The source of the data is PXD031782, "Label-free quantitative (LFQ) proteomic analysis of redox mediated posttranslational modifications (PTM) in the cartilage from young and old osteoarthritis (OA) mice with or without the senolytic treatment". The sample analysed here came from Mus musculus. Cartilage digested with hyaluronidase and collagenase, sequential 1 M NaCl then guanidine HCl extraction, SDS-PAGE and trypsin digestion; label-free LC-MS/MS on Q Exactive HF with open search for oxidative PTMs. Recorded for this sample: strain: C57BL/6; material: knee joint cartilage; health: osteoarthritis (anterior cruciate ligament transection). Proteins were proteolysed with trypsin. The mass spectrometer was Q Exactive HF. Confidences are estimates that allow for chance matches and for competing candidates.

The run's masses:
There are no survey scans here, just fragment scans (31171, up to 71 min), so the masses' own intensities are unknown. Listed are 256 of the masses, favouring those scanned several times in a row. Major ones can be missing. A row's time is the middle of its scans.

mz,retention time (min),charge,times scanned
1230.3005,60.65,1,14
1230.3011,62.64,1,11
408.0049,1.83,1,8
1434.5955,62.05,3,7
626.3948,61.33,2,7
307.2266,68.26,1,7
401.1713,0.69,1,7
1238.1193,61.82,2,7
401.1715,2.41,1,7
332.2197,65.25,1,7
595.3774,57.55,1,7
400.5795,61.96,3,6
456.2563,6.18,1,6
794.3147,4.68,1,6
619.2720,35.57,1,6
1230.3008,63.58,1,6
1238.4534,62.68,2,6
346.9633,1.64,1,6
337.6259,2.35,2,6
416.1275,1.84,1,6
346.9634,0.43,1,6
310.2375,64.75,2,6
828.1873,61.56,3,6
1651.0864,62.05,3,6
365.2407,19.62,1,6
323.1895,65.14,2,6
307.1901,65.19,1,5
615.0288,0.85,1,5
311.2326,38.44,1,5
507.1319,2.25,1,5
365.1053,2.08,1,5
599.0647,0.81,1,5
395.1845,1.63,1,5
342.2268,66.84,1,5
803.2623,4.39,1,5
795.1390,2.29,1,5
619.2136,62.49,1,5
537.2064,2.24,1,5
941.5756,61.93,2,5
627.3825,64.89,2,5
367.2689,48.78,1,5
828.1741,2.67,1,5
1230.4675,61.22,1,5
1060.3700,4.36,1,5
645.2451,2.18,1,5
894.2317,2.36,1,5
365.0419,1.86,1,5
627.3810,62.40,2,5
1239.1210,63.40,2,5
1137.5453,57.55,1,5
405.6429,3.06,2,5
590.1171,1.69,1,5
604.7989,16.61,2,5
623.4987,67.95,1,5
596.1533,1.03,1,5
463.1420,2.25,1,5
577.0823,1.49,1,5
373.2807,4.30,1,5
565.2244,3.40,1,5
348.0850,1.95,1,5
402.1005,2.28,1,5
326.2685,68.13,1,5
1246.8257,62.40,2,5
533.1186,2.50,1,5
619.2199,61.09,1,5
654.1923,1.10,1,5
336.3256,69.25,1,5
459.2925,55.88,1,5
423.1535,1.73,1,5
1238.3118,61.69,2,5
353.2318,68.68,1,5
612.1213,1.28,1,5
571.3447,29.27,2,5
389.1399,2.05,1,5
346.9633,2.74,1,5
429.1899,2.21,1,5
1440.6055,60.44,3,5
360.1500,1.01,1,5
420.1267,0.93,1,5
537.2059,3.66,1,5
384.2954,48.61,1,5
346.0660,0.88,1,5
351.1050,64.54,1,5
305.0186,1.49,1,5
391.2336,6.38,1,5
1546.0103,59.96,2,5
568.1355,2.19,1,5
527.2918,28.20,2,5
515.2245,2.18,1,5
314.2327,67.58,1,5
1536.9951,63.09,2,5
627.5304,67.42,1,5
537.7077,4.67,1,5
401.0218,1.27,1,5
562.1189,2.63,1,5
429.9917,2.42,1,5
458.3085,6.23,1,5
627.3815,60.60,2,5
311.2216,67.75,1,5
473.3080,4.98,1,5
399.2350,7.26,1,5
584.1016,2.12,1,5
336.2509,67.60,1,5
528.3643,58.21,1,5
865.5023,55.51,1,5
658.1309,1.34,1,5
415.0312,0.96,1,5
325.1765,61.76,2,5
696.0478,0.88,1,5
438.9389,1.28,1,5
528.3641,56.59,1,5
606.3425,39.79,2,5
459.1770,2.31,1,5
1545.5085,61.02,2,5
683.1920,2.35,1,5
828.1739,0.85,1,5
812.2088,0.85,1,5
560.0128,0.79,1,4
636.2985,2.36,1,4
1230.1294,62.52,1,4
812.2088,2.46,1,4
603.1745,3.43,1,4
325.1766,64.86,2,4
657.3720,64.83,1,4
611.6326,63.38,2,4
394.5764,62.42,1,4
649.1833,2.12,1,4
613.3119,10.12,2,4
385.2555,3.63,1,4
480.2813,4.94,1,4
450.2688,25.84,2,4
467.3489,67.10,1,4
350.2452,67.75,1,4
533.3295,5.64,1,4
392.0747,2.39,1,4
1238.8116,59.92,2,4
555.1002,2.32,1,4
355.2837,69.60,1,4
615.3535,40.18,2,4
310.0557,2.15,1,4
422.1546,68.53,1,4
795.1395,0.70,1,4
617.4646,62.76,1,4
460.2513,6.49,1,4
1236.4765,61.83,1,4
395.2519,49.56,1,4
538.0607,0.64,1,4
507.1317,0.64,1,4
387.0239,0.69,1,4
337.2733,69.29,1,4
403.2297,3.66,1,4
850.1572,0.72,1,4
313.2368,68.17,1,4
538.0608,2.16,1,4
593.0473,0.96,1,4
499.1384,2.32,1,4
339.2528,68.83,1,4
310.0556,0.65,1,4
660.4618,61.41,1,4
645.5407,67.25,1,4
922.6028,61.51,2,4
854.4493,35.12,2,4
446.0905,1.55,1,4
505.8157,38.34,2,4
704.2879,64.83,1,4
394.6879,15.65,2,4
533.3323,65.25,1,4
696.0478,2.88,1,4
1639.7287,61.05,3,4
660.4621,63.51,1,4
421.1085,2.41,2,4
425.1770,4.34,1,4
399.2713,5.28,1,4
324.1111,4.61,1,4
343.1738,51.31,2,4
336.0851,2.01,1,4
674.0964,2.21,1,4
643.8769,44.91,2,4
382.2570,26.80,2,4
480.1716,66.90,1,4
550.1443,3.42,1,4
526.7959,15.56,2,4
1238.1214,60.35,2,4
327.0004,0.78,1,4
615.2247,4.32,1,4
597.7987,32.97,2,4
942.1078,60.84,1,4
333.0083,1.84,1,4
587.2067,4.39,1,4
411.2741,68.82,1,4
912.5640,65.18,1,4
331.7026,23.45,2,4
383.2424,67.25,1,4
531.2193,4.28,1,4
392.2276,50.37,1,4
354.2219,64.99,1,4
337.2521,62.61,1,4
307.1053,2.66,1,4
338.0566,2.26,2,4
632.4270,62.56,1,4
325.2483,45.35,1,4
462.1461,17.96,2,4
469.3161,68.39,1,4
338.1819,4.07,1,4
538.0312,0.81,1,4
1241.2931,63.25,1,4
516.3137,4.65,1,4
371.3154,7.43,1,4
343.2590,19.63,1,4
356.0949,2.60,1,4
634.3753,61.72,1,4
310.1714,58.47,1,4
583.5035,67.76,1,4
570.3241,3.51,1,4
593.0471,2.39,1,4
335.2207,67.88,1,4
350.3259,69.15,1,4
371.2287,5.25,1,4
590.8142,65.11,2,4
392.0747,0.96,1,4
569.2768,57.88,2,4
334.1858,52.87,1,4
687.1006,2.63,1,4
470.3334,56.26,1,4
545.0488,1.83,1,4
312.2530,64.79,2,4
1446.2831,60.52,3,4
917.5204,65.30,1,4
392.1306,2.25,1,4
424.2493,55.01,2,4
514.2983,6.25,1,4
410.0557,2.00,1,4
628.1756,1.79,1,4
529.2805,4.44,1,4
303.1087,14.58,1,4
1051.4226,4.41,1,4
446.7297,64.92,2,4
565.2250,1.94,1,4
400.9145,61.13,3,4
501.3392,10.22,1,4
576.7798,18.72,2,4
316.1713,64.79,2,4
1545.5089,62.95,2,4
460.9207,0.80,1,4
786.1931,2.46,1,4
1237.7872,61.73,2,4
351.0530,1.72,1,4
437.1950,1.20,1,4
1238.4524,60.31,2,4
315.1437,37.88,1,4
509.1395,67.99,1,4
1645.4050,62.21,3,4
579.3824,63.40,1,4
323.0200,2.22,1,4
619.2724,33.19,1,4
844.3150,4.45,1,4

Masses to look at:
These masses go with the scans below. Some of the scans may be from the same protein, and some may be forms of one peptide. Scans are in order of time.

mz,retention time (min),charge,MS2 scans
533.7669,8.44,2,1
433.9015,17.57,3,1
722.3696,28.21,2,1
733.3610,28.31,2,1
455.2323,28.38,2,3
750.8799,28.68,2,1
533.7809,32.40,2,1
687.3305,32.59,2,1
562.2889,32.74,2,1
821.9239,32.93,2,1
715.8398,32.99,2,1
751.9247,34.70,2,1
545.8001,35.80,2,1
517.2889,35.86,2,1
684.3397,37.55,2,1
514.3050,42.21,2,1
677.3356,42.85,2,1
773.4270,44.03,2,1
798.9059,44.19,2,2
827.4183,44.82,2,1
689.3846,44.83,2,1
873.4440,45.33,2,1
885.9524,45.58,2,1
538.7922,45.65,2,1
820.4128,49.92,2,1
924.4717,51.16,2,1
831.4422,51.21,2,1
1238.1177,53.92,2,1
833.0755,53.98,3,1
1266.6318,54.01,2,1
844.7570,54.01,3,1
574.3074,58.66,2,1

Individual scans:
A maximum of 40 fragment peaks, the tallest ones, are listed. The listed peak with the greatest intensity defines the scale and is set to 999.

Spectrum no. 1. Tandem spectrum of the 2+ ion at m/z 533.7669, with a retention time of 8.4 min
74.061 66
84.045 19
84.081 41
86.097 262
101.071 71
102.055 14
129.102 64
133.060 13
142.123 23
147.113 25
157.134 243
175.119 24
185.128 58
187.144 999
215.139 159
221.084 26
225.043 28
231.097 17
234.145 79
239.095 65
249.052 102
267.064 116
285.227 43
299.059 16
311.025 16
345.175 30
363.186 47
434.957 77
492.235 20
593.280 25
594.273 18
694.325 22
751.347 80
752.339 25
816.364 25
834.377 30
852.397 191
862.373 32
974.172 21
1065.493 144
Top hit: TLTGTTEESK
ID confidence: almost certain, 99%
Source protein: a variant or close relative of Collagen alpha-3(VI) chain (Col6a3, E9PWQ3)
Annotated peaks: a(1)+ = 74.061; imm. E-H2O = 84.045; imm. K-NH3 = 84.081; imm. L/I = 86.097; imm. E = 102.055; y(1)-H2O+ = 129.102; y(1)+ = 147.113; a(2)+ = 187.144; b(2)+ = 215.139; int TE = 231.097; y(2)+ = 234.145; y(3)-H2O+ = 345.175; y(3)+ = 363.186; y(5)+ = 593.280; y(6)+ = 694.325; y(7)+ = 751.347; y(8)-H2O+ = 834.377; y(8)+ = 852.397

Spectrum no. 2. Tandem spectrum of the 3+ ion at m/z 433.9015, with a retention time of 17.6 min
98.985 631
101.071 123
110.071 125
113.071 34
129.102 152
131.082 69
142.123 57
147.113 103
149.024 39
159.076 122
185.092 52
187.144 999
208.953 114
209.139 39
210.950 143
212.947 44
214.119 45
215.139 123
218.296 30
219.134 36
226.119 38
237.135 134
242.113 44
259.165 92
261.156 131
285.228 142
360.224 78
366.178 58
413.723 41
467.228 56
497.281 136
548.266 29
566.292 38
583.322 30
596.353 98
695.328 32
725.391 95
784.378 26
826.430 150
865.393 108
Top hit: TLTGTTEVHVNK
ID confidence: almost certain, 99%
Source protein: Collagen alpha-3(VI) chain (Col6a3, E9PWQ3)
Annotated peaks: imm. H = 110.071; y(1)-H2O+ = 129.102; y(2)++ = 131.082; y(1)+ = 147.113; int TG = 159.076; a(2)+ = 187.144; int VH-CO = 209.139; int VN = 214.119; b(2)+ = 215.139; int VH = 237.135; y(2)+ = 261.156; y(3)+ = 360.224; int EVH = 366.178; y(7)++ = 413.723; int TEVH = 467.228; y(4)+ = 497.281; y(5)+ = 596.353; y(6)+ = 725.391

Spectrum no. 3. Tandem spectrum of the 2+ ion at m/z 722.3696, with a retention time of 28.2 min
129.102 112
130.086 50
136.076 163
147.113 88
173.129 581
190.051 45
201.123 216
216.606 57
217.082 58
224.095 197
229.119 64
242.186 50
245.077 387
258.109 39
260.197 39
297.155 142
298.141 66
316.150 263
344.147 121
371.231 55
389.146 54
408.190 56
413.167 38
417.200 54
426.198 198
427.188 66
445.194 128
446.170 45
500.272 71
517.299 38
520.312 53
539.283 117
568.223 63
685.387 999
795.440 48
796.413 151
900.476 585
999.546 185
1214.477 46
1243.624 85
Top hit: SLDEVSQPAQELK
ID confidence: almost certain, 99%
Source protein: Collagen alpha-3(VI) chain (Col6a3, E9PWQ3)
Annotated peaks: y(1)-H2O+ = 129.102; y(1)-NH3+ = 130.086; y(1)+ = 147.113; a(2)+ = 173.129; b(2)+ = 201.123; int DE-CO = 217.082; int LD = 229.119; y(2)-H2O+ = 242.186; int DE = 245.077; int QE = 258.109; y(2)+ = 260.197; int QPA = 297.155; b(3)-H2O+ = 298.141; b(3)+ = 316.150; int DEV = 344.147; y(3)-H2O+ = 371.231; a(4)+ = 417.200; int PAQE = 426.198; b(4)+ = 445.194; y(9)++ = 500.272; y(4)+ = 517.299; int PAQEL = 539.283; y(6)+ = 685.387; y(7)-H2O+ = 795.440; y(7)-NH3+ = 796.413; y(8)+ = 900.476; y(9)+ = 999.546; y(11)+ = 1243.624

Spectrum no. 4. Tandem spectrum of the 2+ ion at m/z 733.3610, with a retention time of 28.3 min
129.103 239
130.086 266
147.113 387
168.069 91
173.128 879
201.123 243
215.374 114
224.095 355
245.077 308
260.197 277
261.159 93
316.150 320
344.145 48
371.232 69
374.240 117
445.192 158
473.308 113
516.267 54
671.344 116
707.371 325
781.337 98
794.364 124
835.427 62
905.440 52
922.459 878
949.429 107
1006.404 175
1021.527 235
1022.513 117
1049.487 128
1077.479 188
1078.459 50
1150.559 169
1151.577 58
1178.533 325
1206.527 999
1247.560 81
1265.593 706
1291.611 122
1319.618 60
Top hit: unknown

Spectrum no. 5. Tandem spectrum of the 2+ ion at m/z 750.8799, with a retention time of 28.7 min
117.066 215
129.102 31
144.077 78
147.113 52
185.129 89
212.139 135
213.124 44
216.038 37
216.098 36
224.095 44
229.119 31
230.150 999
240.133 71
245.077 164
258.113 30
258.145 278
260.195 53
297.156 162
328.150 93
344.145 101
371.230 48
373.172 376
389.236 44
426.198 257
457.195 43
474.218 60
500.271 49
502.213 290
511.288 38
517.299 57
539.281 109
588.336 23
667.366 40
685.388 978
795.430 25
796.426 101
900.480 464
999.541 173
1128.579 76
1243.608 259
Relative to scan 3, this peptide measures about 57.02 Da heavier. The peaks in common include that scan's y(1)+, y(2)+, y(4)+, y(6)+, y(8)+, y(9)+, y(9)++ and y(11)+. Shifted by that mass: that scan's b(2)+ to 258.145, b(3)+ to 373.172, b(4)+ to 502.213.
Top hit: (+57.02)-SLDEVSQPAQELK
ID confidence: more likely than not, 75%
Source protein: Collagen alpha-3(VI) chain (Col6a3, E9PWQ3), if the peptide is right
Annotated peaks: a(1)+ = 117.066; y(1)-H2O+ = 129.102; y(1)+ = 147.113; int SQ = 216.098; int LD = 229.119; a(2)+ = 230.150; b(2)-H2O+ = 240.133; int DE = 245.077; b(2)+ = 258.145; y(2)+ = 260.195; int QPA = 297.156; int DEV = 344.145; y(3)-H2O+ = 371.230; b(3)+ = 373.172; y(3)+ = 389.236; int PAQE = 426.198; a(4)+ = 474.218; y(9)++ = 500.271; b(4)+ = 502.213; y(4)+ = 517.299; int PAQEL = 539.281; y(5)+ = 588.336; y(6)-H2O+ = 667.366; y(6)+ = 685.388; y(7)-H2O+ = 795.430; y(7)-NH3+ = 796.426; y(8)+ = 900.480; y(9)+ = 999.541; y(10)+ = 1128.579; y(11)+ = 1243.608

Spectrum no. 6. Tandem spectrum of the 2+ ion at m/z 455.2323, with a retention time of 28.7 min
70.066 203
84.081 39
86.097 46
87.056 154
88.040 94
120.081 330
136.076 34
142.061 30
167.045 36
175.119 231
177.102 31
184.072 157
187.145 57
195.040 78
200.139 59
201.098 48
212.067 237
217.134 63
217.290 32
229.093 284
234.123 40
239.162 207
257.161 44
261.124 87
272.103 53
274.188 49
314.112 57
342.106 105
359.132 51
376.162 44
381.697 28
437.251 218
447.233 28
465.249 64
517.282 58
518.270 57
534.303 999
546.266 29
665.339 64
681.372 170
Top hit: NNFPYVR
ID confidence: almost certain, 99%
Source protein: Collagen alpha-3(VI) chain (Col6a3, E9PWQ3)
Annotated peaks: imm. P = 70.066; a(1)+ = 87.056; imm. F = 120.081; imm. Y = 136.076; y(1)+ = 175.119; a(2)+ = 201.098; b(2)-NH3+ = 212.067; b(2)+ = 229.093; y(2)-NH3+ = 257.161; int PY = 261.124; y(2)+ = 274.188; b(3)-NH3+ = 359.132; b(3)+ = 376.162; y(3)+ = 437.251; y(4)-NH3+ = 517.282; y(4)+ = 534.303; y(5)+ = 681.372

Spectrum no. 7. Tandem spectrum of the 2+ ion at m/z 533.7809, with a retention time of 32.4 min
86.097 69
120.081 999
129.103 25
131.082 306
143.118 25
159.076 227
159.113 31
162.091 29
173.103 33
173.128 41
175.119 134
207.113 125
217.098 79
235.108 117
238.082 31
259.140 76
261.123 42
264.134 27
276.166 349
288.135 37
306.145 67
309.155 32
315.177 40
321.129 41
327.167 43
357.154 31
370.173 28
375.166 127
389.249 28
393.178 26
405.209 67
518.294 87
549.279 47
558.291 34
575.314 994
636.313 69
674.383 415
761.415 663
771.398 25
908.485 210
Top hit: SAFSVGLETR
ID confidence: almost certain, 99%
Source protein: Adiponectin (Adipoq, Q60994)
Annotated peaks: imm. L/I = 86.097; imm. F = 120.081; a(2)+ = 131.082; b(2)+ = 159.076; y(1)+ = 175.119; int FS-CO = 207.113; int FS-H2O = 217.098; int FS = 235.108; y(2)-NH3+ = 259.140; y(2)+ = 276.166; b(3)-H2O+ = 288.135; b(3)+ = 306.145; b(4)-H2O+ = 375.166; b(4)+ = 393.178; y(3)+ = 405.209; y(4)+ = 518.294; y(5)-NH3+ = 558.291; y(5)+ = 575.314; y(6)+ = 674.383; y(7)+ = 761.415; y(8)+ = 908.485

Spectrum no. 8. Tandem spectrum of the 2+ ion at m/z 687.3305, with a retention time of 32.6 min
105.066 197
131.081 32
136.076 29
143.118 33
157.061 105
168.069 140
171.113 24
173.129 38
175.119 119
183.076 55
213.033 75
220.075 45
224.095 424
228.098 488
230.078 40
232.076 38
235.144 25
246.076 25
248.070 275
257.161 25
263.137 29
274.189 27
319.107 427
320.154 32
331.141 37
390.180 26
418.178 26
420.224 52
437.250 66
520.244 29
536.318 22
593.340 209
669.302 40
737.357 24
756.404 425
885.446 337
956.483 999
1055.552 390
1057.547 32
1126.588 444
Top hit: SC(+57.02)AVAEYGVYVR
ID confidence: almost certain, 99%
Source protein: Haptoglobin (Hp, Q61646)
Annotated peaks: imm. Y = 136.076; int AV-CO = 143.118; int AV = 171.113; y(1)+ = 175.119; a(2)+ = 220.075; int C(+57.02)A = 232.076; int VY-CO = 235.144; b(2)+ = 248.070; y(2)-NH3+ = 257.161; int VY = 263.137; y(2)+ = 274.189; b(3)+ = 319.107; int C(+57.02)AV = 331.141; a(4)+ = 390.180; b(4)+ = 418.178; y(3)-NH3+ = 420.224; y(3)+ = 437.250; y(4)+ = 536.318; y(5)+ = 593.340; y(6)+ = 756.404; y(7)+ = 885.446; y(8)+ = 956.483; y(9)+ = 1055.552; y(10)+ = 1126.588

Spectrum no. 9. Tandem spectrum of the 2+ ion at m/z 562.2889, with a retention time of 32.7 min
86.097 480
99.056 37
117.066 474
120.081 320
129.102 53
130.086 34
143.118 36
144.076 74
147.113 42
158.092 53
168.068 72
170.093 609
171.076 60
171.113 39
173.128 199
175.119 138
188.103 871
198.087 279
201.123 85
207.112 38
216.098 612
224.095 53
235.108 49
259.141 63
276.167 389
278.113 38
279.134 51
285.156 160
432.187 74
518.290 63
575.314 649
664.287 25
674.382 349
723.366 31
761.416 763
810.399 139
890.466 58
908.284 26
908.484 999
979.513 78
Compared with scan 7, this peptide measures about 57.02 Da heavier. Recurring here: that scan's y(1)+, y(2)+, y(4)+, y(5)+, y(6)+, y(7)+ and y(8)+. Moved by the same mass: scan 7's b(2)+ to 216.098.
Top hit: (+57.02)-SAFSVGLETR
ID confidence: highly likely, 85%
Source protein: Adiponectin (Adipoq, Q60994)
Annotated peaks: imm. L/I = 86.097; a(1)+ = 117.066; imm. F = 120.081; int GL-CO = 143.118; y(1)-NH3+ = 158.092; int GL = 171.113; y(1)+ = 175.119; a(2)+ = 188.103; b(2)-H2O+ = 198.087; int FS-CO = 207.112; b(2)+ = 216.098; int FS = 235.108; y(2)-NH3+ = 259.141; y(2)+ = 276.167; b(4)-H2O+ = 432.187; y(4)+ = 518.290; y(5)+ = 575.314; y(6)+ = 674.382; y(7)+ = 761.416; y(8)-H2O+ = 890.466; y(8)+ = 908.484; y(9)+ = 979.513

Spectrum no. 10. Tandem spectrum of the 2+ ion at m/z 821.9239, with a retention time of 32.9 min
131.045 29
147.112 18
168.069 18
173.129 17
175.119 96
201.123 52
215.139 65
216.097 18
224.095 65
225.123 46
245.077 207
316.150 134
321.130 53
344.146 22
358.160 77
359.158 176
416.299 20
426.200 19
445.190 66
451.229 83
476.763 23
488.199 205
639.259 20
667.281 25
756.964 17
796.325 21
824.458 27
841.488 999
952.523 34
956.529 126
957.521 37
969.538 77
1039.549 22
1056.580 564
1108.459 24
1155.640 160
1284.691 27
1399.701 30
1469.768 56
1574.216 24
Top hit: (+43.01)-SLDEVSQPAQELKR
ID confidence: highly likely, 85%
Source protein: Collagen alpha-3(VI) chain (Col6a3, E9PWQ3)
Annotated peaks: b(1)+ = 131.045; y(1)+ = 175.119; int SQ = 216.097; int DE = 245.077; int EVS = 316.150; int DEV = 344.146; int LDE = 358.160; b(3)+ = 359.158; y(3)+ = 416.299; int PAQE = 426.200; y(8)-NH3++ = 476.763; b(4)+ = 488.199; y(7)-NH3+ = 824.458; y(7)+ = 841.488; y(8)-NH3+ = 952.523; y(8)+ = 969.538; y(9)-NH3+ = 1039.549; y(9)+ = 1056.580; y(10)+ = 1155.640; y(11)+ = 1284.691; y(12)+ = 1399.701

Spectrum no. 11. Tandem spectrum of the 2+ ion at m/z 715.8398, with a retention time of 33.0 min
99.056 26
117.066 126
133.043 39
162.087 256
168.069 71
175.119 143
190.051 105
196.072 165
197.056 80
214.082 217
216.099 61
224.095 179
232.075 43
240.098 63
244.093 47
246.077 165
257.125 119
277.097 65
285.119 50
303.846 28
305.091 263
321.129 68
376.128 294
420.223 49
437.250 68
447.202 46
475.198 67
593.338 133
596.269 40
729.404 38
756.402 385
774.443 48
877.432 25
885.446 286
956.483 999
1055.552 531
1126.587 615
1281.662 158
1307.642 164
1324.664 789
Relative to scan 8, the neutral mass is about 57.02 Da heavier. Recurring here: that scan's y(1)+, y(3)+, y(5)+, y(6)+, y(7)+, y(8)+, y(9)+ and y(10)+. Moved by the same mass: that scan's b(2)+ to 305.091, b(3)+ to 376.128, b(4)+ to 475.198.
Top hit: (+57.02)-SC(+57.02)AVAEYGVYVR
ID confidence: more likely than not, 80%
Source protein: Haptoglobin (Hp, Q61646), if the peptide is right
Annotated peaks: a(1)+ = 117.066; imm. C(cam) = 133.043; y(1)+ = 175.119; int C(+57.02)A = 232.075; a(2)+ = 277.097; b(2)+ = 305.091; b(3)+ = 376.128; y(3)-NH3+ = 420.223; y(3)+ = 437.250; a(4)+ = 447.202; b(4)+ = 475.198; y(5)+ = 593.338; y(6)+ = 756.402; y(7)+ = 885.446; y(8)+ = 956.483; y(9)+ = 1055.552; y(10)+ = 1126.587

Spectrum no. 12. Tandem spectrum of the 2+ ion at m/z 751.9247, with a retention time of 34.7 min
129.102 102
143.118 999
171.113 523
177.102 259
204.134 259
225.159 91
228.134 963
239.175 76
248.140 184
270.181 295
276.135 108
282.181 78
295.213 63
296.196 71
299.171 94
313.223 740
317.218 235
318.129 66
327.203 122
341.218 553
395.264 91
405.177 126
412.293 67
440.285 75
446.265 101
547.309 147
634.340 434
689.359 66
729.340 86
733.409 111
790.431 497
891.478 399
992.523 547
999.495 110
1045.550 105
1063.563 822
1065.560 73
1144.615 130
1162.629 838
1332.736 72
Top hit: AVGIVATTGVSTEIGK
ID confidence: almost certain, 99%
Source protein: Sarcoplasmic/endoplasmic reticulum calcium ATPase 1 (Atp2a1, Q8R429)
Annotated peaks: y(1)-H2O+ = 129.102; a(2)+ = 143.118; b(2)+ = 171.113; y(2)+ = 204.134; b(3)+ = 228.134; int VGI = 270.181; a(4)+ = 313.223; y(3)+ = 317.218; int STE = 318.129; b(4)+ = 341.218; a(5)+ = 412.293; b(5)+ = 440.285; y(4)+ = 446.265; y(5)+ = 547.309; y(6)+ = 634.340; y(7)+ = 733.409; y(8)+ = 790.431; y(9)+ = 891.478; y(10)+ = 992.523; y(11)-H2O+ = 1045.550; y(11)+ = 1063.563; y(12)-H2O+ = 1144.615; y(12)+ = 1162.629; y(14)+ = 1332.736

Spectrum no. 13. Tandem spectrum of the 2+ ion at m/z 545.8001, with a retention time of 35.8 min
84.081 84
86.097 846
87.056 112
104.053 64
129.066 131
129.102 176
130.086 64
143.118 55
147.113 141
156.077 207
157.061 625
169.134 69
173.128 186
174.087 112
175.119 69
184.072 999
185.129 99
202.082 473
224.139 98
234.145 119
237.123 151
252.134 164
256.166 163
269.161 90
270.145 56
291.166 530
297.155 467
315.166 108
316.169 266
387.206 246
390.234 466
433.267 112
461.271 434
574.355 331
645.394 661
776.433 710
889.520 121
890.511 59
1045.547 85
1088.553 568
Top hit: (+57.02)-GSIMALAVGSK
ID confidence: more likely than not, 65%
Source protein: Collagen alpha-3(VI) chain (Col6a3, E9PWQ3), if the peptide is right
Annotated peaks: imm. K-NH3 = 84.081; imm. L/I = 86.097; a(1)+ = 87.056; imm. M = 104.053; y(1)-H2O+ = 129.102; y(1)-NH3+ = 130.086; y(1)+ = 147.113; a(2)+ = 174.087; b(2)-H2O+ = 184.072; int AL = 185.129; b(2)+ = 202.082; y(2)+ = 234.145; int ALA = 256.166; y(3)+ = 291.166; b(3)-H2O+ = 297.155; b(3)+ = 315.166; int IMA = 316.169; int MALA = 387.206; y(4)+ = 390.234; y(5)+ = 461.271; y(6)+ = 574.355; y(7)+ = 645.394; y(8)+ = 776.433; y(9)+ = 889.520

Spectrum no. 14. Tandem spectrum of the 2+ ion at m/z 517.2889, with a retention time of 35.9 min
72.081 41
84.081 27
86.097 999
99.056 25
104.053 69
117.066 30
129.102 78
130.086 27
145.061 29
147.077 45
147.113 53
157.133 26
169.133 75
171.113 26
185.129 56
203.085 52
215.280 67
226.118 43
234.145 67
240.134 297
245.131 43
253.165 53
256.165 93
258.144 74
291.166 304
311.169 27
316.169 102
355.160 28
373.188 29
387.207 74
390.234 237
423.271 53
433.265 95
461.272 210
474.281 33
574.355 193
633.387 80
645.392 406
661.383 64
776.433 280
Top hit: GSIMALAVGSK
ID confidence: almost certain, 99%
Source protein: Collagen alpha-3(VI) chain (Col6a3, E9PWQ3)
Annotated peaks: imm. V = 72.081; imm. K-NH3 = 84.081; imm. L/I = 86.097; imm. M = 104.053; a(2)+ = 117.066; y(1)-H2O+ = 129.102; y(1)-NH3+ = 130.086; b(2)+ = 145.061; y(1)+ = 147.113; int AL-CO = 157.133; int AV = 171.113; int AL = 185.129; int MA = 203.085; y(2)+ = 234.145; b(3)-H2O+ = 240.134; int IM = 245.131; int ALA = 256.165; b(3)+ = 258.144; y(3)+ = 291.166; int IMA = 316.169; int MALA = 387.207; y(4)+ = 390.234; y(5)+ = 461.272; y(6)+ = 574.355; y(7)+ = 645.392; y(8)+ = 776.433

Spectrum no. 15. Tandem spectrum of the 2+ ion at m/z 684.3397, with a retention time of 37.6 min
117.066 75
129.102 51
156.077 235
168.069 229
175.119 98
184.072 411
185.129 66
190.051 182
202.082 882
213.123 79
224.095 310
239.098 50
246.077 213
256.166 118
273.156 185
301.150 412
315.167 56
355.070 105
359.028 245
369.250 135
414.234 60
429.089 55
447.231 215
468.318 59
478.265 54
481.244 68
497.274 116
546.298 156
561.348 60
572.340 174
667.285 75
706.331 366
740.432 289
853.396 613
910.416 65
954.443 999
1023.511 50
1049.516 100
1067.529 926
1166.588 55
Top hit: (+57.02)-SGVLTFC(+57.02)VGTNR
ID confidence: more likely than not, 75%
Source protein: Collagen alpha-3(VI) chain (Col6a3, E9PWQ3), if the peptide is right
Annotated peaks: a(1)+ = 117.066; y(1)+ = 175.119; b(2)-H2O+ = 184.072; b(2)+ = 202.082; a(3)+ = 273.156; b(3)+ = 301.150; b(4)+ = 414.234; y(4)+ = 447.231; b(5)-H2O+ = 497.274; y(5)+ = 546.298; y(6)+ = 706.331; y(7)+ = 853.396; y(8)+ = 954.443; y(9)-H2O+ = 1049.516; y(9)+ = 1067.529; y(10)+ = 1166.588

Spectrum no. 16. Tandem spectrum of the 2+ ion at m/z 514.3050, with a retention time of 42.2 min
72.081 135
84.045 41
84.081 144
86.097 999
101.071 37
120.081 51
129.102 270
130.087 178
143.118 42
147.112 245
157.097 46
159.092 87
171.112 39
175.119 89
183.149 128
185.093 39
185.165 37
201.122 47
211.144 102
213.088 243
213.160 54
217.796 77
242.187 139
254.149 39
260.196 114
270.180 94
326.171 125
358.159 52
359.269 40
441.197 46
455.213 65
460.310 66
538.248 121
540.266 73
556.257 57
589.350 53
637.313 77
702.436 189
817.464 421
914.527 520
Top hit: LPDLETVIK
ID confidence: almost certain, 99%
Source protein: Deoxyribonuclease-2-alpha (Dnase2, P56542)
Annotated peaks: imm. V = 72.081; imm. E-H2O = 84.045; imm. K-NH3 = 84.081; imm. L/I = 86.097; y(1)-H2O+ = 129.102; y(1)-NH3+ = 130.087; y(1)+ = 147.112; a(2)+ = 183.149; int PD-CO = 185.093; int VI-CO = 185.165; int TV = 201.122; b(2)+ = 211.144; int PD = 213.088; int VI = 213.160; y(2)-H2O+ = 242.187; y(2)+ = 260.196; b(3)+ = 326.171; int DLE = 358.159; y(3)+ = 359.269; int PDLE = 455.213; y(4)+ = 460.310; int PDLET = 556.257; y(5)+ = 589.350; y(6)+ = 702.436; y(7)+ = 817.464; y(8)+ = 914.527

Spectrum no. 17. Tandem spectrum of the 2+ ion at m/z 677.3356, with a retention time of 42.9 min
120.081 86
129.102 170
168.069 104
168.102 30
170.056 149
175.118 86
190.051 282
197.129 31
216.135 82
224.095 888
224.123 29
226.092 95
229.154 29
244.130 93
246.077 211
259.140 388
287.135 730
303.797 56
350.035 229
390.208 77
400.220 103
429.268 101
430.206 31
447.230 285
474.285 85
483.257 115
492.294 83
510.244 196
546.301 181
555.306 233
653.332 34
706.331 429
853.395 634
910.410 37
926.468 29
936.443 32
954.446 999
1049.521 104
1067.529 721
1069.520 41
Top hit: (+43.01)-SGVLTFC(+57.02)VGTNR
ID confidence: highly likely, 85%
Source protein: Collagen alpha-3(VI) chain (Col6a3, E9PWQ3)
Annotated peaks: imm. F = 120.081; b(2)-H2O+ = 170.056; y(1)+ = 175.118; a(3)+ = 259.140; b(3)+ = 287.135; y(3)+ = 390.208; b(4)+ = 400.220; y(4)-NH3+ = 430.206; y(4)+ = 447.230; b(5)-H2O+ = 483.257; y(5)+ = 546.301; y(6)+ = 706.331; y(7)+ = 853.395; y(8)-H2O+ = 936.443; y(8)+ = 954.446; y(9)-H2O+ = 1049.521; y(9)+ = 1067.529

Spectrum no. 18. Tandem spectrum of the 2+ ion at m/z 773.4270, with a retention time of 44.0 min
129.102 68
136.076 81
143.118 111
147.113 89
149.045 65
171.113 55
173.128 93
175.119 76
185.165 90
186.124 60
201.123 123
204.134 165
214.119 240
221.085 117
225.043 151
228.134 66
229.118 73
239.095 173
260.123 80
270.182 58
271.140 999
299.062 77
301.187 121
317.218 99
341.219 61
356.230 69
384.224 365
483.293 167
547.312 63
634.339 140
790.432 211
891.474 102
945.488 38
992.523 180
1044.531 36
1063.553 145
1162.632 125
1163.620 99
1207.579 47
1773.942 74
Compared with scan 12, the neutral mass is about 43.00 Da heavier. Shared peaks include scan 12's y(2)+, y(3)+, y(5)+, y(6)+, y(8)+, y(9)+, y(10)+ and y(12)+. Moved by the same mass: scan 12's b(2)+ to 214.119, b(3)+ to 271.140, b(4)+ to 384.224, b(5)+ to 483.293.
Top hit: (+43.01)-AVGIVATTGVSTEIGK
ID confidence: highly likely, 90%
Source protein: Sarcoplasmic/endoplasmic reticulum calcium ATPase 1 (Atp2a1, Q8R429)
Annotated peaks: y(1)-H2O+ = 129.102; int GI-CO = 143.118; y(1)+ = 147.113; int GI = 171.113; a(2)+ = 186.124; y(2)+ = 204.134; b(2)+ = 214.119; int TTG = 260.123; int VGI = 270.182; b(3)+ = 271.140; y(3)+ = 317.218; int GIVA = 341.219; a(4)+ = 356.230; b(4)+ = 384.224; b(5)+ = 483.293; y(5)+ = 547.312; y(6)+ = 634.339; y(8)+ = 790.432; y(9)+ = 891.474; y(10)+ = 992.523; y(12)+ = 1162.632

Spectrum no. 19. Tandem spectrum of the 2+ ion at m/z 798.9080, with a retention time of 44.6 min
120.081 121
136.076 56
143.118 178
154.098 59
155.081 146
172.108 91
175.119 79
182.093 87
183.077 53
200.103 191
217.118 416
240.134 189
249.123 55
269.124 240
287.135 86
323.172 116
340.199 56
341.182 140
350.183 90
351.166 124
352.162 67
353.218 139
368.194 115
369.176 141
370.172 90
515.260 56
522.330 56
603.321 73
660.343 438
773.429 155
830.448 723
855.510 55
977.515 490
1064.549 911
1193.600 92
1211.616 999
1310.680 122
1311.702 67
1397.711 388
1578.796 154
Top hit: QASVFSFGLGAQAASR
ID confidence: almost certain, 99%
Source protein: Collagen alpha-3(VI) chain (Col6a3, E9PWQ3)
Annotated peaks: imm. F = 120.081; a(2)+ = 172.108; y(1)+ = 175.119; b(2)-H2O+ = 182.093; b(2)-NH3+ = 183.077; b(2)+ = 200.103; b(3)-H2O+ = 269.124; b(3)+ = 287.135; b(4)-H2O+ = 368.194; b(4)-NH3+ = 369.176; b(5)-H2O+ = 515.260; y(6)+ = 603.321; y(7)+ = 660.343; y(8)+ = 773.429; y(9)+ = 830.448; y(10)+ = 977.515; y(11)+ = 1064.549; b(12)+ = 1193.600; y(12)+ = 1211.616; y(13)+ = 1310.680; y(14)+ = 1397.711

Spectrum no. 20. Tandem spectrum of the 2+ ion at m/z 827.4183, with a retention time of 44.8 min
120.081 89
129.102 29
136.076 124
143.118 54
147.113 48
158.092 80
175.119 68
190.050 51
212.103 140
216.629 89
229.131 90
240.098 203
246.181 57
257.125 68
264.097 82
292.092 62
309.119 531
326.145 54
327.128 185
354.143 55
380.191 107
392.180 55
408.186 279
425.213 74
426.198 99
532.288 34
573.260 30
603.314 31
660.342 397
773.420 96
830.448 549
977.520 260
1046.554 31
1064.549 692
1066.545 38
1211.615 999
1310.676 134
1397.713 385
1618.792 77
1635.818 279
Top hit: unassigned

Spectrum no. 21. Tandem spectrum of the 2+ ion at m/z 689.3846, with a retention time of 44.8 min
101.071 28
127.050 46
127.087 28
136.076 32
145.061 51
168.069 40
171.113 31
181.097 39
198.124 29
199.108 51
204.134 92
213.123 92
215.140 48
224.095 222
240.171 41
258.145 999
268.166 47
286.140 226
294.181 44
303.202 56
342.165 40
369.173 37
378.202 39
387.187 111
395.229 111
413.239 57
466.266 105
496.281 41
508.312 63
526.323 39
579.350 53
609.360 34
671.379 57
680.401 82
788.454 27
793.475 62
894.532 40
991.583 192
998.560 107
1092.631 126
Top hit: (+57.02)-DITPTLTLYVGK
ID confidence: more likely than not, 70%
Source protein: Haptoglobin (Hp, Q61646), if the peptide is right
Annotated peaks: imm. Y = 136.076; a(1)+ = 145.061; int TP-CO = 171.113; int TP-H2O = 181.097; int TP = 199.108; y(2)+ = 204.134; int IT = 215.140; a(2)+ = 258.145; b(2)+ = 286.140; y(3)+ = 303.202; b(3)-H2O+ = 369.173; int TLY = 378.202; b(3)+ = 387.187; int ITPT = 413.239; y(4)+ = 466.266; int PTLTL = 526.323; y(5)+ = 579.350; y(6)+ = 680.401; y(7)+ = 793.475; y(8)+ = 894.532; y(9)+ = 991.583; y(10)+ = 1092.631

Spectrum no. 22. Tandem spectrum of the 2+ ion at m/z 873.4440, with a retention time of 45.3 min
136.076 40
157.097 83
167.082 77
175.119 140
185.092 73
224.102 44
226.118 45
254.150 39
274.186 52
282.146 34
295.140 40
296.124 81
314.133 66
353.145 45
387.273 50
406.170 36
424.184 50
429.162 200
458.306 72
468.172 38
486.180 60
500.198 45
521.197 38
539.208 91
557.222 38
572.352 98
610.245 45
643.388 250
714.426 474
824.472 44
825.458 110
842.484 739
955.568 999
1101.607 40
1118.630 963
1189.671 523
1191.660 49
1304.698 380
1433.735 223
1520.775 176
Top hit: AGPSEDAYLQAANALVR
ID confidence: almost certain, 99%
Source protein: Collagen alpha-3(VI) chain (Col6a3, E9PWQ3)
Annotated peaks: imm. Y = 136.076; int PS-CO = 157.097; int PS-H2O = 167.082; y(1)+ = 175.119; int PS = 185.092; b(3)+ = 226.118; y(2)+ = 274.186; b(4)-H2O+ = 295.140; int PSE-H2O = 296.124; int PSE = 314.133; y(3)+ = 387.273; b(5)-H2O+ = 424.184; int PSED = 429.162; y(4)+ = 458.306; int PSEDA = 500.198; b(6)-H2O+ = 539.208; b(6)+ = 557.222; y(5)+ = 572.352; b(7)-H2O+ = 610.245; y(6)+ = 643.388; y(7)+ = 714.426; y(8)-NH3+ = 825.458; y(8)+ = 842.484; y(9)+ = 955.568; y(10)-NH3+ = 1101.607; y(10)+ = 1118.630; y(11)+ = 1189.671; y(12)+ = 1304.698; y(13)+ = 1433.735; y(14)+ = 1520.775

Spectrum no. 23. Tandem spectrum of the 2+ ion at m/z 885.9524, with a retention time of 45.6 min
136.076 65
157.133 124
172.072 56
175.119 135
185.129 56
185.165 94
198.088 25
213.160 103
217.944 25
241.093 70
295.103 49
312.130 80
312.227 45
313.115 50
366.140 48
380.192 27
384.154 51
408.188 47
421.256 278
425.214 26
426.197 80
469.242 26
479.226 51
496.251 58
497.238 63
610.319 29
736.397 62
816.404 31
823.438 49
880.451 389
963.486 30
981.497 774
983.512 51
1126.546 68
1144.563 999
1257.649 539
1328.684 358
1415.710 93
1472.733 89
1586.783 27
Top hit: ALNGSALYTGSSLDFVR
ID confidence: almost certain, 99%
Source protein: Collagen alpha-3(VI) chain (Col6a3, E9PWQ3)
Annotated peaks: imm. Y = 136.076; a(2)+ = 157.133; int NG = 172.072; y(1)+ = 175.119; b(2)+ = 185.129; y(3)+ = 421.256; b(5)-H2O+ = 425.214; b(5)-NH3+ = 426.197; b(6)-H2O+ = 496.251; b(6)-NH3+ = 497.238; b(7)-NH3+ = 610.319; y(6)+ = 736.397; y(7)+ = 823.438; y(8)+ = 880.451; y(9)-H2O+ = 963.486; y(9)+ = 981.497; y(10)-H2O+ = 1126.546; y(10)+ = 1144.563; y(11)+ = 1257.649; y(12)+ = 1328.684; y(13)+ = 1415.710; y(14)+ = 1472.733; y(15)+ = 1586.783

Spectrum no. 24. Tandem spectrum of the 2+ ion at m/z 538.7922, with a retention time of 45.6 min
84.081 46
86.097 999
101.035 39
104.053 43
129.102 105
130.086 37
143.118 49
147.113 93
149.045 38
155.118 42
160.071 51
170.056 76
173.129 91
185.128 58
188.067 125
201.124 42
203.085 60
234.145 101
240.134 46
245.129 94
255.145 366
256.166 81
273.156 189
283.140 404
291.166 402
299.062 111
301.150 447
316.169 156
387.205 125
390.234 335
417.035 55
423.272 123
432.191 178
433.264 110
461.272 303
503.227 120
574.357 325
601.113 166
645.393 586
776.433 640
Relative to scan 14, the neutral mass is about 43.01 Da heavier. Recurring here: that scan's y(1)+, y(2)+, y(3)+, y(4)+, y(5)+, y(6)+, y(7)+ and y(8)+. Moved by the same mass: scan 14's b(2)+ to 188.067, b(3)+ to 301.150.
Top hit: (+43.01)-GSIMALAVGSK
ID confidence: highly likely, 90%
Source protein: Collagen alpha-3(VI) chain (Col6a3, E9PWQ3)
Annotated peaks: imm. K-NH3 = 84.081; imm. L/I = 86.097; b(1)+ = 101.035; imm. M = 104.053; y(1)-H2O+ = 129.102; y(1)-NH3+ = 130.086; y(1)+ = 147.113; a(2)+ = 160.071; b(2)-H2O+ = 170.056; int SI-CO = 173.129; int AL = 185.128; b(2)+ = 188.067; int SI = 201.124; int MA = 203.085; y(2)+ = 234.145; int ALA = 256.166; a(3)+ = 273.156; b(3)-H2O+ = 283.140; y(3)+ = 291.166; b(3)+ = 301.150; int IMA = 316.169; int MALA = 387.205; y(4)+ = 390.234; b(4)+ = 432.191; y(5)+ = 461.272; b(5)+ = 503.227; y(6)+ = 574.357; y(7)+ = 645.393; y(8)+ = 776.433

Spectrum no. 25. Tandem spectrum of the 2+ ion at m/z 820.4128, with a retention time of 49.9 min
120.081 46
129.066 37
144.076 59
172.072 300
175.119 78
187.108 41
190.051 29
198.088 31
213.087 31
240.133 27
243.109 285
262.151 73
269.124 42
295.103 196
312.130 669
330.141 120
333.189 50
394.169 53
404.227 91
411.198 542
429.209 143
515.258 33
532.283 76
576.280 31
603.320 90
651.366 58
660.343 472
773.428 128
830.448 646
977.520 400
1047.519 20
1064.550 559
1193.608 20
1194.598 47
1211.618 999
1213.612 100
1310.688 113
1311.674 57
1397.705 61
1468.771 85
Relative to scan 19, this peptide measures about 43.01 Da heavier. The peaks in common include that scan's y(6)+, y(7)+, y(8)+, y(9)+, y(10)+, y(11)+, y(12)+ and y(13)+. Moved by the same mass: that scan's b(2)+ to 243.109, b(3)+ to 330.141.
Top hit: (+43.01)-QASVFSFGLGAQAASR
ID confidence: highly likely, 90%
Source protein: Collagen alpha-3(VI) chain (Col6a3, E9PWQ3)
Annotated peaks: imm. F = 120.081; int GA = 129.066; a(1)+ = 144.076; b(1)+ = 172.072; y(1)+ = 175.119; int SV = 187.108; b(2)+ = 243.109; y(2)+ = 262.151; b(3)-H2O+ = 312.130; b(3)+ = 330.141; y(3)+ = 333.189; y(4)+ = 404.227; b(4)-H2O+ = 411.198; b(4)+ = 429.209; y(5)-NH3+ = 515.258; y(5)+ = 532.283; b(5)+ = 576.280; y(6)+ = 603.320; y(7)+ = 660.343; y(8)+ = 773.428; y(9)+ = 830.448; y(10)+ = 977.520; y(11)-NH3+ = 1047.519; y(11)+ = 1064.550; y(12)-H2O+ = 1193.608; y(12)-NH3+ = 1194.598; y(12)+ = 1211.618; y(13)+ = 1310.688

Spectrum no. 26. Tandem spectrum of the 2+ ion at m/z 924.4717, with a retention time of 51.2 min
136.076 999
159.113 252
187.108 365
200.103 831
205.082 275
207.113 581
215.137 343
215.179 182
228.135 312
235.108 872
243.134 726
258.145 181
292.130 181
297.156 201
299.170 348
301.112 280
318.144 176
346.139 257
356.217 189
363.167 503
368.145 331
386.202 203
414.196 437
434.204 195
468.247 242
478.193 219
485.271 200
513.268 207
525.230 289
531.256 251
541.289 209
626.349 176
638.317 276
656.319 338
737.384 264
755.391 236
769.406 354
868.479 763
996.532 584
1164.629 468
Top hit: LEIGQDLVQVSVAQYAD
ID confidence: almost certain, 99%
Source protein: Collagen alpha-3(VI) chain (Col6a3, E9PWQ3)
Annotated peaks: imm. Y = 136.076; int VS-CO = 159.113; int VS = 187.108; int AQ = 200.103; y(2)+ = 205.082; int YA-CO = 207.113; a(2)+ = 215.137; int VQ = 228.135; int YA = 235.108; b(2)+ = 243.134; int SVA = 258.145; int QY = 292.130; int IGQ = 299.170; int GQD = 301.112; b(3)+ = 356.217; int AQY = 363.167; y(3)+ = 368.145; int SVAQ = 386.202; int IGQD = 414.196; int AQYA = 434.204; y(4)-H2O+ = 478.193; b(6)-H2O+ = 638.317; b(6)+ = 656.319; b(7)+ = 769.406; b(8)+ = 868.479; b(9)+ = 996.532; b(11)-H2O+ = 1164.629

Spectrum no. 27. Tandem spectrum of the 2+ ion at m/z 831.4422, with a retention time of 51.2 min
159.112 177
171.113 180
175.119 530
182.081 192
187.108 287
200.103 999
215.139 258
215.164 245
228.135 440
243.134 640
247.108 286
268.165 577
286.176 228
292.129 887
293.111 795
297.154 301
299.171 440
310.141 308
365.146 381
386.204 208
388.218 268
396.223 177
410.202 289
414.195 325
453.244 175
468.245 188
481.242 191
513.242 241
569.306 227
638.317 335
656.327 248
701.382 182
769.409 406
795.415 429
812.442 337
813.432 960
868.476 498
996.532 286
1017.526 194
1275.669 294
Compared with scan 26, the neutral mass is about 186.06 Da lighter. Shared peaks include that scan's b(2)+, b(6)+, b(7)+, b(8)+ and b(9)+. Moved by the same mass: that scan's y(3)+ to 182.081 (y(1)+ here).
Top hit: LEIGQDLVQVSVAQY
ID confidence: almost certain, 99%
Source protein: Collagen alpha-3(VI) chain (Col6a3, E9PWQ3)
Annotated peaks: y(1)+ = 182.081; a(2)+ = 215.139; b(2)+ = 243.134; int VSV-H2O = 268.165; int VSV = 286.176; y(2)-H2O+ = 292.129; y(2)-NH3+ = 293.111; int IGQ = 299.171; y(2)+ = 310.141; int SVAQ = 386.204; int IGQD = 414.195; b(6)-H2O+ = 638.317; b(6)+ = 656.327; b(7)+ = 769.409; b(8)+ = 868.476; b(9)+ = 996.532

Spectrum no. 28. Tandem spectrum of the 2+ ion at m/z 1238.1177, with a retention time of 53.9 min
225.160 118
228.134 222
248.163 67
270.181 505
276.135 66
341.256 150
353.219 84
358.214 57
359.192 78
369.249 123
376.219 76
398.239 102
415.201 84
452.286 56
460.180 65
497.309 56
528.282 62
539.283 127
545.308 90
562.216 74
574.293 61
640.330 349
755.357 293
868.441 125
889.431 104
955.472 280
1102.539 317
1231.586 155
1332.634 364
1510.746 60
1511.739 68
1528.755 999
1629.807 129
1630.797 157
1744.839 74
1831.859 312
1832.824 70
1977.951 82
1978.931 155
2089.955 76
Top hit: VGLVQFSDTPVTEFSLDTYQTK
ID confidence: almost certain, 99%
Source protein: Collagen alpha-3(VI) chain (Col6a3, E9PWQ3)
Annotated peaks: int VQ = 228.134; y(2)+ = 248.163; b(3)+ = 270.181; int QF = 276.135; a(4)+ = 341.256; y(3)-NH3+ = 359.192; b(4)+ = 369.249; y(3)+ = 376.219; int GLVQ = 398.239; b(5)+ = 497.309; y(4)+ = 539.283; y(5)+ = 640.330; y(6)+ = 755.357; y(7)+ = 868.441; y(8)+ = 955.472; y(9)+ = 1102.539; y(10)+ = 1231.586; y(11)+ = 1332.634; y(13)-H2O+ = 1510.746; y(13)-NH3+ = 1511.739; y(13)+ = 1528.755; y(14)+ = 1629.807; y(14)+ M+1 = 1630.797; y(15)+ = 1744.839; y(16)+ = 1831.859; y(17)+ = 1978.931; y(18)-NH3+ = 2089.955

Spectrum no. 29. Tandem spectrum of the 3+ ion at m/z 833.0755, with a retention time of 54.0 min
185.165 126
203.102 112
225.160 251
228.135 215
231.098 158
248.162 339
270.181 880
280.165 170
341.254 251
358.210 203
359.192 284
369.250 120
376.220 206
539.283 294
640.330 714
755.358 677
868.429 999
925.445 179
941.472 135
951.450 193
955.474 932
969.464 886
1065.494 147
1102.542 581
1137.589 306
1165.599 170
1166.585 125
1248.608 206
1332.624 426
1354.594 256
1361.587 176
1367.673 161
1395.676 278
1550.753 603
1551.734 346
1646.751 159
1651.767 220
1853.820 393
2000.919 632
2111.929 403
Compared with scan 28, the neutral mass is about 21.98 Da heavier. The peaks in common include scan 28's y(2)+, y(3)+, y(4)+, y(5)+, y(6)+, y(8)+, y(9)+ and y(11)+. Shifted by that mass: that scan's y(17)+ to 2000.919.
Top hit: VGLVQFSDTPVTEFSLDTYQTK with a sodium ion in place of a proton (+21.982 Da); the site is not settled
ID confidence: highly likely, 90%
Source protein: Collagen alpha-3(VI) chain (Col6a3, E9PWQ3)
Annotated peaks: int TE-CO = 203.102; int VQ = 228.135; int TE = 231.098; y(2)+ = 248.162; b(3)+ = 270.181; a(4)+ = 341.254; y(3)-H2O+ = 358.210; y(3)-NH3+ = 359.192; b(4)+ = 369.250; y(3)+ = 376.220; y(4)+ = 539.283; y(5)+ = 640.330; y(6)+ = 755.358; a(9)+ = 941.472; b(9)-H2O+ = 951.450; y(8)+ = 955.474; b(9)+ = 969.464; y(9)+ = 1102.542; y(11)+ = 1332.624; b(13)+ = 1395.676; y(17)+ = 2000.919; y(18)-NH3+ = 2111.929

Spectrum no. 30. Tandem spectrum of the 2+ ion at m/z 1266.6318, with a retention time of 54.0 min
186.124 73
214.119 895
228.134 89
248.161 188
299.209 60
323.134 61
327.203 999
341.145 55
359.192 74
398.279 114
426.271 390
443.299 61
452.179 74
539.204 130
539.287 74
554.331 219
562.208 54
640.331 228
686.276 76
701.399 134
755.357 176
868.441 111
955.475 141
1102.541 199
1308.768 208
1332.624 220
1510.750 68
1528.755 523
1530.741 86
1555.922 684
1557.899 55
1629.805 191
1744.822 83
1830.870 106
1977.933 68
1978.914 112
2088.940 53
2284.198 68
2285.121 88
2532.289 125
Against scan 28, this peptide measures about 57.03 Da heavier. The peaks in common include that scan's y(7)+, y(8)+, y(9)+, y(11)+, y(13)+, y(14)+, y(15)+ and y(17)+. Shifted by that mass: that scan's b(3)+ to 327.203, b(4)+ to 426.271, b(5)+ to 554.331.
Top hit: (+57.02)-VGLVQFSDTPVTEFSLDTYQTK
ID confidence: more likely than not, 75%
Source protein: Collagen alpha-3(VI) chain (Col6a3, E9PWQ3), if the peptide is right
Annotated peaks: a(2)+ = 186.124; b(2)+ = 214.119; int VQ = 228.134; y(2)+ = 248.161; a(3)+ = 299.209; b(3)+ = 327.203; y(3)-NH3+ = 359.192; a(4)+ = 398.279; b(4)+ = 426.271; y(4)+ = 539.287; b(5)+ = 554.331; y(5)+ = 640.331; b(6)+ = 701.399; y(6)+ = 755.357; y(7)+ = 868.441; y(8)+ = 955.475; y(9)+ = 1102.541; y(11)+ = 1332.624; y(13)-H2O+ = 1510.750; y(13)+ = 1528.755; y(14)+ = 1629.805; y(15)+ = 1744.822; y(17)+ = 1978.914

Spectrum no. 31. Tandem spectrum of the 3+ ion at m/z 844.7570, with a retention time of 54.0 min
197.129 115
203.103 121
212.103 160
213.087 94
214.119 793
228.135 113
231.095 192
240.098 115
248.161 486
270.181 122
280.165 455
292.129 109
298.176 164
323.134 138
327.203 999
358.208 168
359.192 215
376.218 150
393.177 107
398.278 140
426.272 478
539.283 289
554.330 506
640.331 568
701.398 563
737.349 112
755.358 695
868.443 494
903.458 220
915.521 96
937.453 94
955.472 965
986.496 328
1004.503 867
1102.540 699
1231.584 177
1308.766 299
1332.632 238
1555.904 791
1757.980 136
Compared with scan 28, the neutral mass is about 57.03 Da heavier. The peaks in common include scan 28's y(4)+, y(5)+, y(6)+, y(7)+, y(8)+, y(9)+, y(10)+ and y(11)+. Shifted by that mass: scan 28's b(3)+ to 327.203, b(4)+ to 426.272, b(5)+ to 554.330.
Top hit: (+57.02)-VGLVQFSDTPVTEFSLDTYQTK
ID confidence: more likely than not, 75%
Source protein: Collagen alpha-3(VI) chain (Col6a3, E9PWQ3), if the peptide is right
Annotated peaks: int PV = 197.129; b(2)+ = 214.119; int VQ = 228.135; y(2)+ = 248.161; int GLV = 270.181; int TPV-H2O = 280.165; int YQ = 292.129; int TPV = 298.176; b(3)+ = 327.203; y(3)-H2O+ = 358.208; y(3)-NH3+ = 359.192; y(3)+ = 376.218; int TYQ = 393.177; a(4)+ = 398.278; b(4)+ = 426.272; y(4)+ = 539.283; b(5)+ = 554.330; y(5)+ = 640.331; b(6)+ = 701.398; y(6)-H2O+ = 737.349; y(6)+ = 755.358; y(7)+ = 868.443; b(8)+ = 903.458; y(8)+ = 955.472; b(9)-H2O+ = 986.496; b(9)+ = 1004.503; y(9)+ = 1102.540; y(10)+ = 1231.584; y(11)+ = 1332.632

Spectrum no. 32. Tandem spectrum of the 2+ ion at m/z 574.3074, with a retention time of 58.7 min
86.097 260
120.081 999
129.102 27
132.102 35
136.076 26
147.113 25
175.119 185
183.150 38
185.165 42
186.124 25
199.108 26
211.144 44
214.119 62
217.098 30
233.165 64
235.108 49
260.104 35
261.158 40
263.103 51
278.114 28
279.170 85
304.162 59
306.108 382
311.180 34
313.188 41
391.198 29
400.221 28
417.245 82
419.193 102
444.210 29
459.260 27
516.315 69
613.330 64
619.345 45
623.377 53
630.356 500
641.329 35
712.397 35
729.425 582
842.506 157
Top hit: (+43.01)-DFLVNVLER
ID confidence: highly likely, 85%
Source protein: Collagen alpha-3(VI) chain (Col6a3, E9PWQ3)
Annotated peaks: imm. L/I = 86.097; imm. F = 120.081; y(1)+ = 175.119; int VN-CO = 186.124; int VN = 214.119; int FL-CO = 233.165; int FL = 261.158; a(2)+ = 278.114; y(2)+ = 304.162; b(2)+ = 306.108; int VNV = 313.188; a(3)+ = 391.198; y(3)-NH3+ = 400.221; y(3)+ = 417.245; b(3)+ = 419.193; y(4)+ = 516.315; y(5)-NH3+ = 613.330; y(5)+ = 630.356; y(6)-NH3+ = 712.397; y(6)+ = 729.425; y(7)+ = 842.506

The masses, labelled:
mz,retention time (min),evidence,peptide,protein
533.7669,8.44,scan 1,TLTGTTEESK,a variant or close relative of Col6a3
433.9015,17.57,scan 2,TLTGTTEVHVNK,Col6a3
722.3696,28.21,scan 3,SLDEVSQPAQELK,Col6a3
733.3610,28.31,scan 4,no label,-
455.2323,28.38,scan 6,NNFPYVR,Col6a3
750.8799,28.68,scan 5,(+57.02)-SLDEVSQPAQELK (uncertain),"Col6a3, if the peptide is right"
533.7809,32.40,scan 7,SAFSVGLETR,Adipoq
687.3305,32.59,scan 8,SC(+57.02)AVAEYGVYVR,Hp
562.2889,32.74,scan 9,(+57.02)-SAFSVGLETR,Adipoq
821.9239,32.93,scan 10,(+43.01)-SLDEVSQPAQELKR,Col6a3
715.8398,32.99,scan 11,(+57.02)-SC(+57.02)AVAEYGVYVR (uncertain),"Hp, if the peptide is right"
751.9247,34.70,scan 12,AVGIVATTGVSTEIGK,Atp2a1
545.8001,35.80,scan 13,(+57.02)-GSIMALAVGSK (uncertain),"Col6a3, if the peptide is right"
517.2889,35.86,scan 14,GSIMALAVGSK,Col6a3
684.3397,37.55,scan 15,(+57.02)-SGVLTFC(+57.02)VGTNR (uncertain),"Col6a3, if the peptide is right"
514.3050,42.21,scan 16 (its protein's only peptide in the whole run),LPDLETVIK,Dnase2 (rests on one peptide)
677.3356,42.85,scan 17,(+43.01)-SGVLTFC(+57.02)VGTNR,Col6a3
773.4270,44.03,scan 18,(+43.01)-AVGIVATTGVSTEIGK,Atp2a1
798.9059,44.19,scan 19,QASVFSFGLGAQAASR,Col6a3
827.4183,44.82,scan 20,no label,-
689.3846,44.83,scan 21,(+57.02)-DITPTLTLYVGK (uncertain),"Hp, if the peptide is right"
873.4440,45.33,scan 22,AGPSEDAYLQAANALVR,Col6a3
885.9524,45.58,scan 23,ALNGSALYTGSSLDFVR,Col6a3
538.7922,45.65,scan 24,(+43.01)-GSIMALAVGSK,Col6a3
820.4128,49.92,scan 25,(+43.01)-QASVFSFGLGAQAASR,Col6a3
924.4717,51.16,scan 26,LEIGQDLVQVSVAQYAD,Col6a3
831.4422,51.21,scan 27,LEIGQDLVQVSVAQY,Col6a3
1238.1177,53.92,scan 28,VGLVQFSDTPVTEFSLDTYQTK,Col6a3
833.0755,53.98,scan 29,VGLVQFSDTPVTEFSLDTYQTK with a sodium ion in place of a proton (+21.982 Da) (unlocalised),Col6a3
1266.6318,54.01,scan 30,(+57.02)-VGLVQFSDTPVTEFSLDTYQTK (uncertain),"Col6a3, if the peptide is right"
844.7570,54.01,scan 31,(+57.02)-VGLVQFSDTPVTEFSLDTYQTK (uncertain),"Col6a3, if the peptide is right"
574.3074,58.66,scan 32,(+43.01)-DFLVNVLER,Col6a3

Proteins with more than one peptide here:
- Scans 1, 2, 3, 6, 10, 14, 17, 19, 22, 23, 24, 25, 26, 27, 28, 29 and 32: 14 peptides of Collagen alpha-3(VI) chain (Col6a3, E9PWQ3) or of its close relatives. Scans 5, 13, 15, 30 and 31 may belong here too.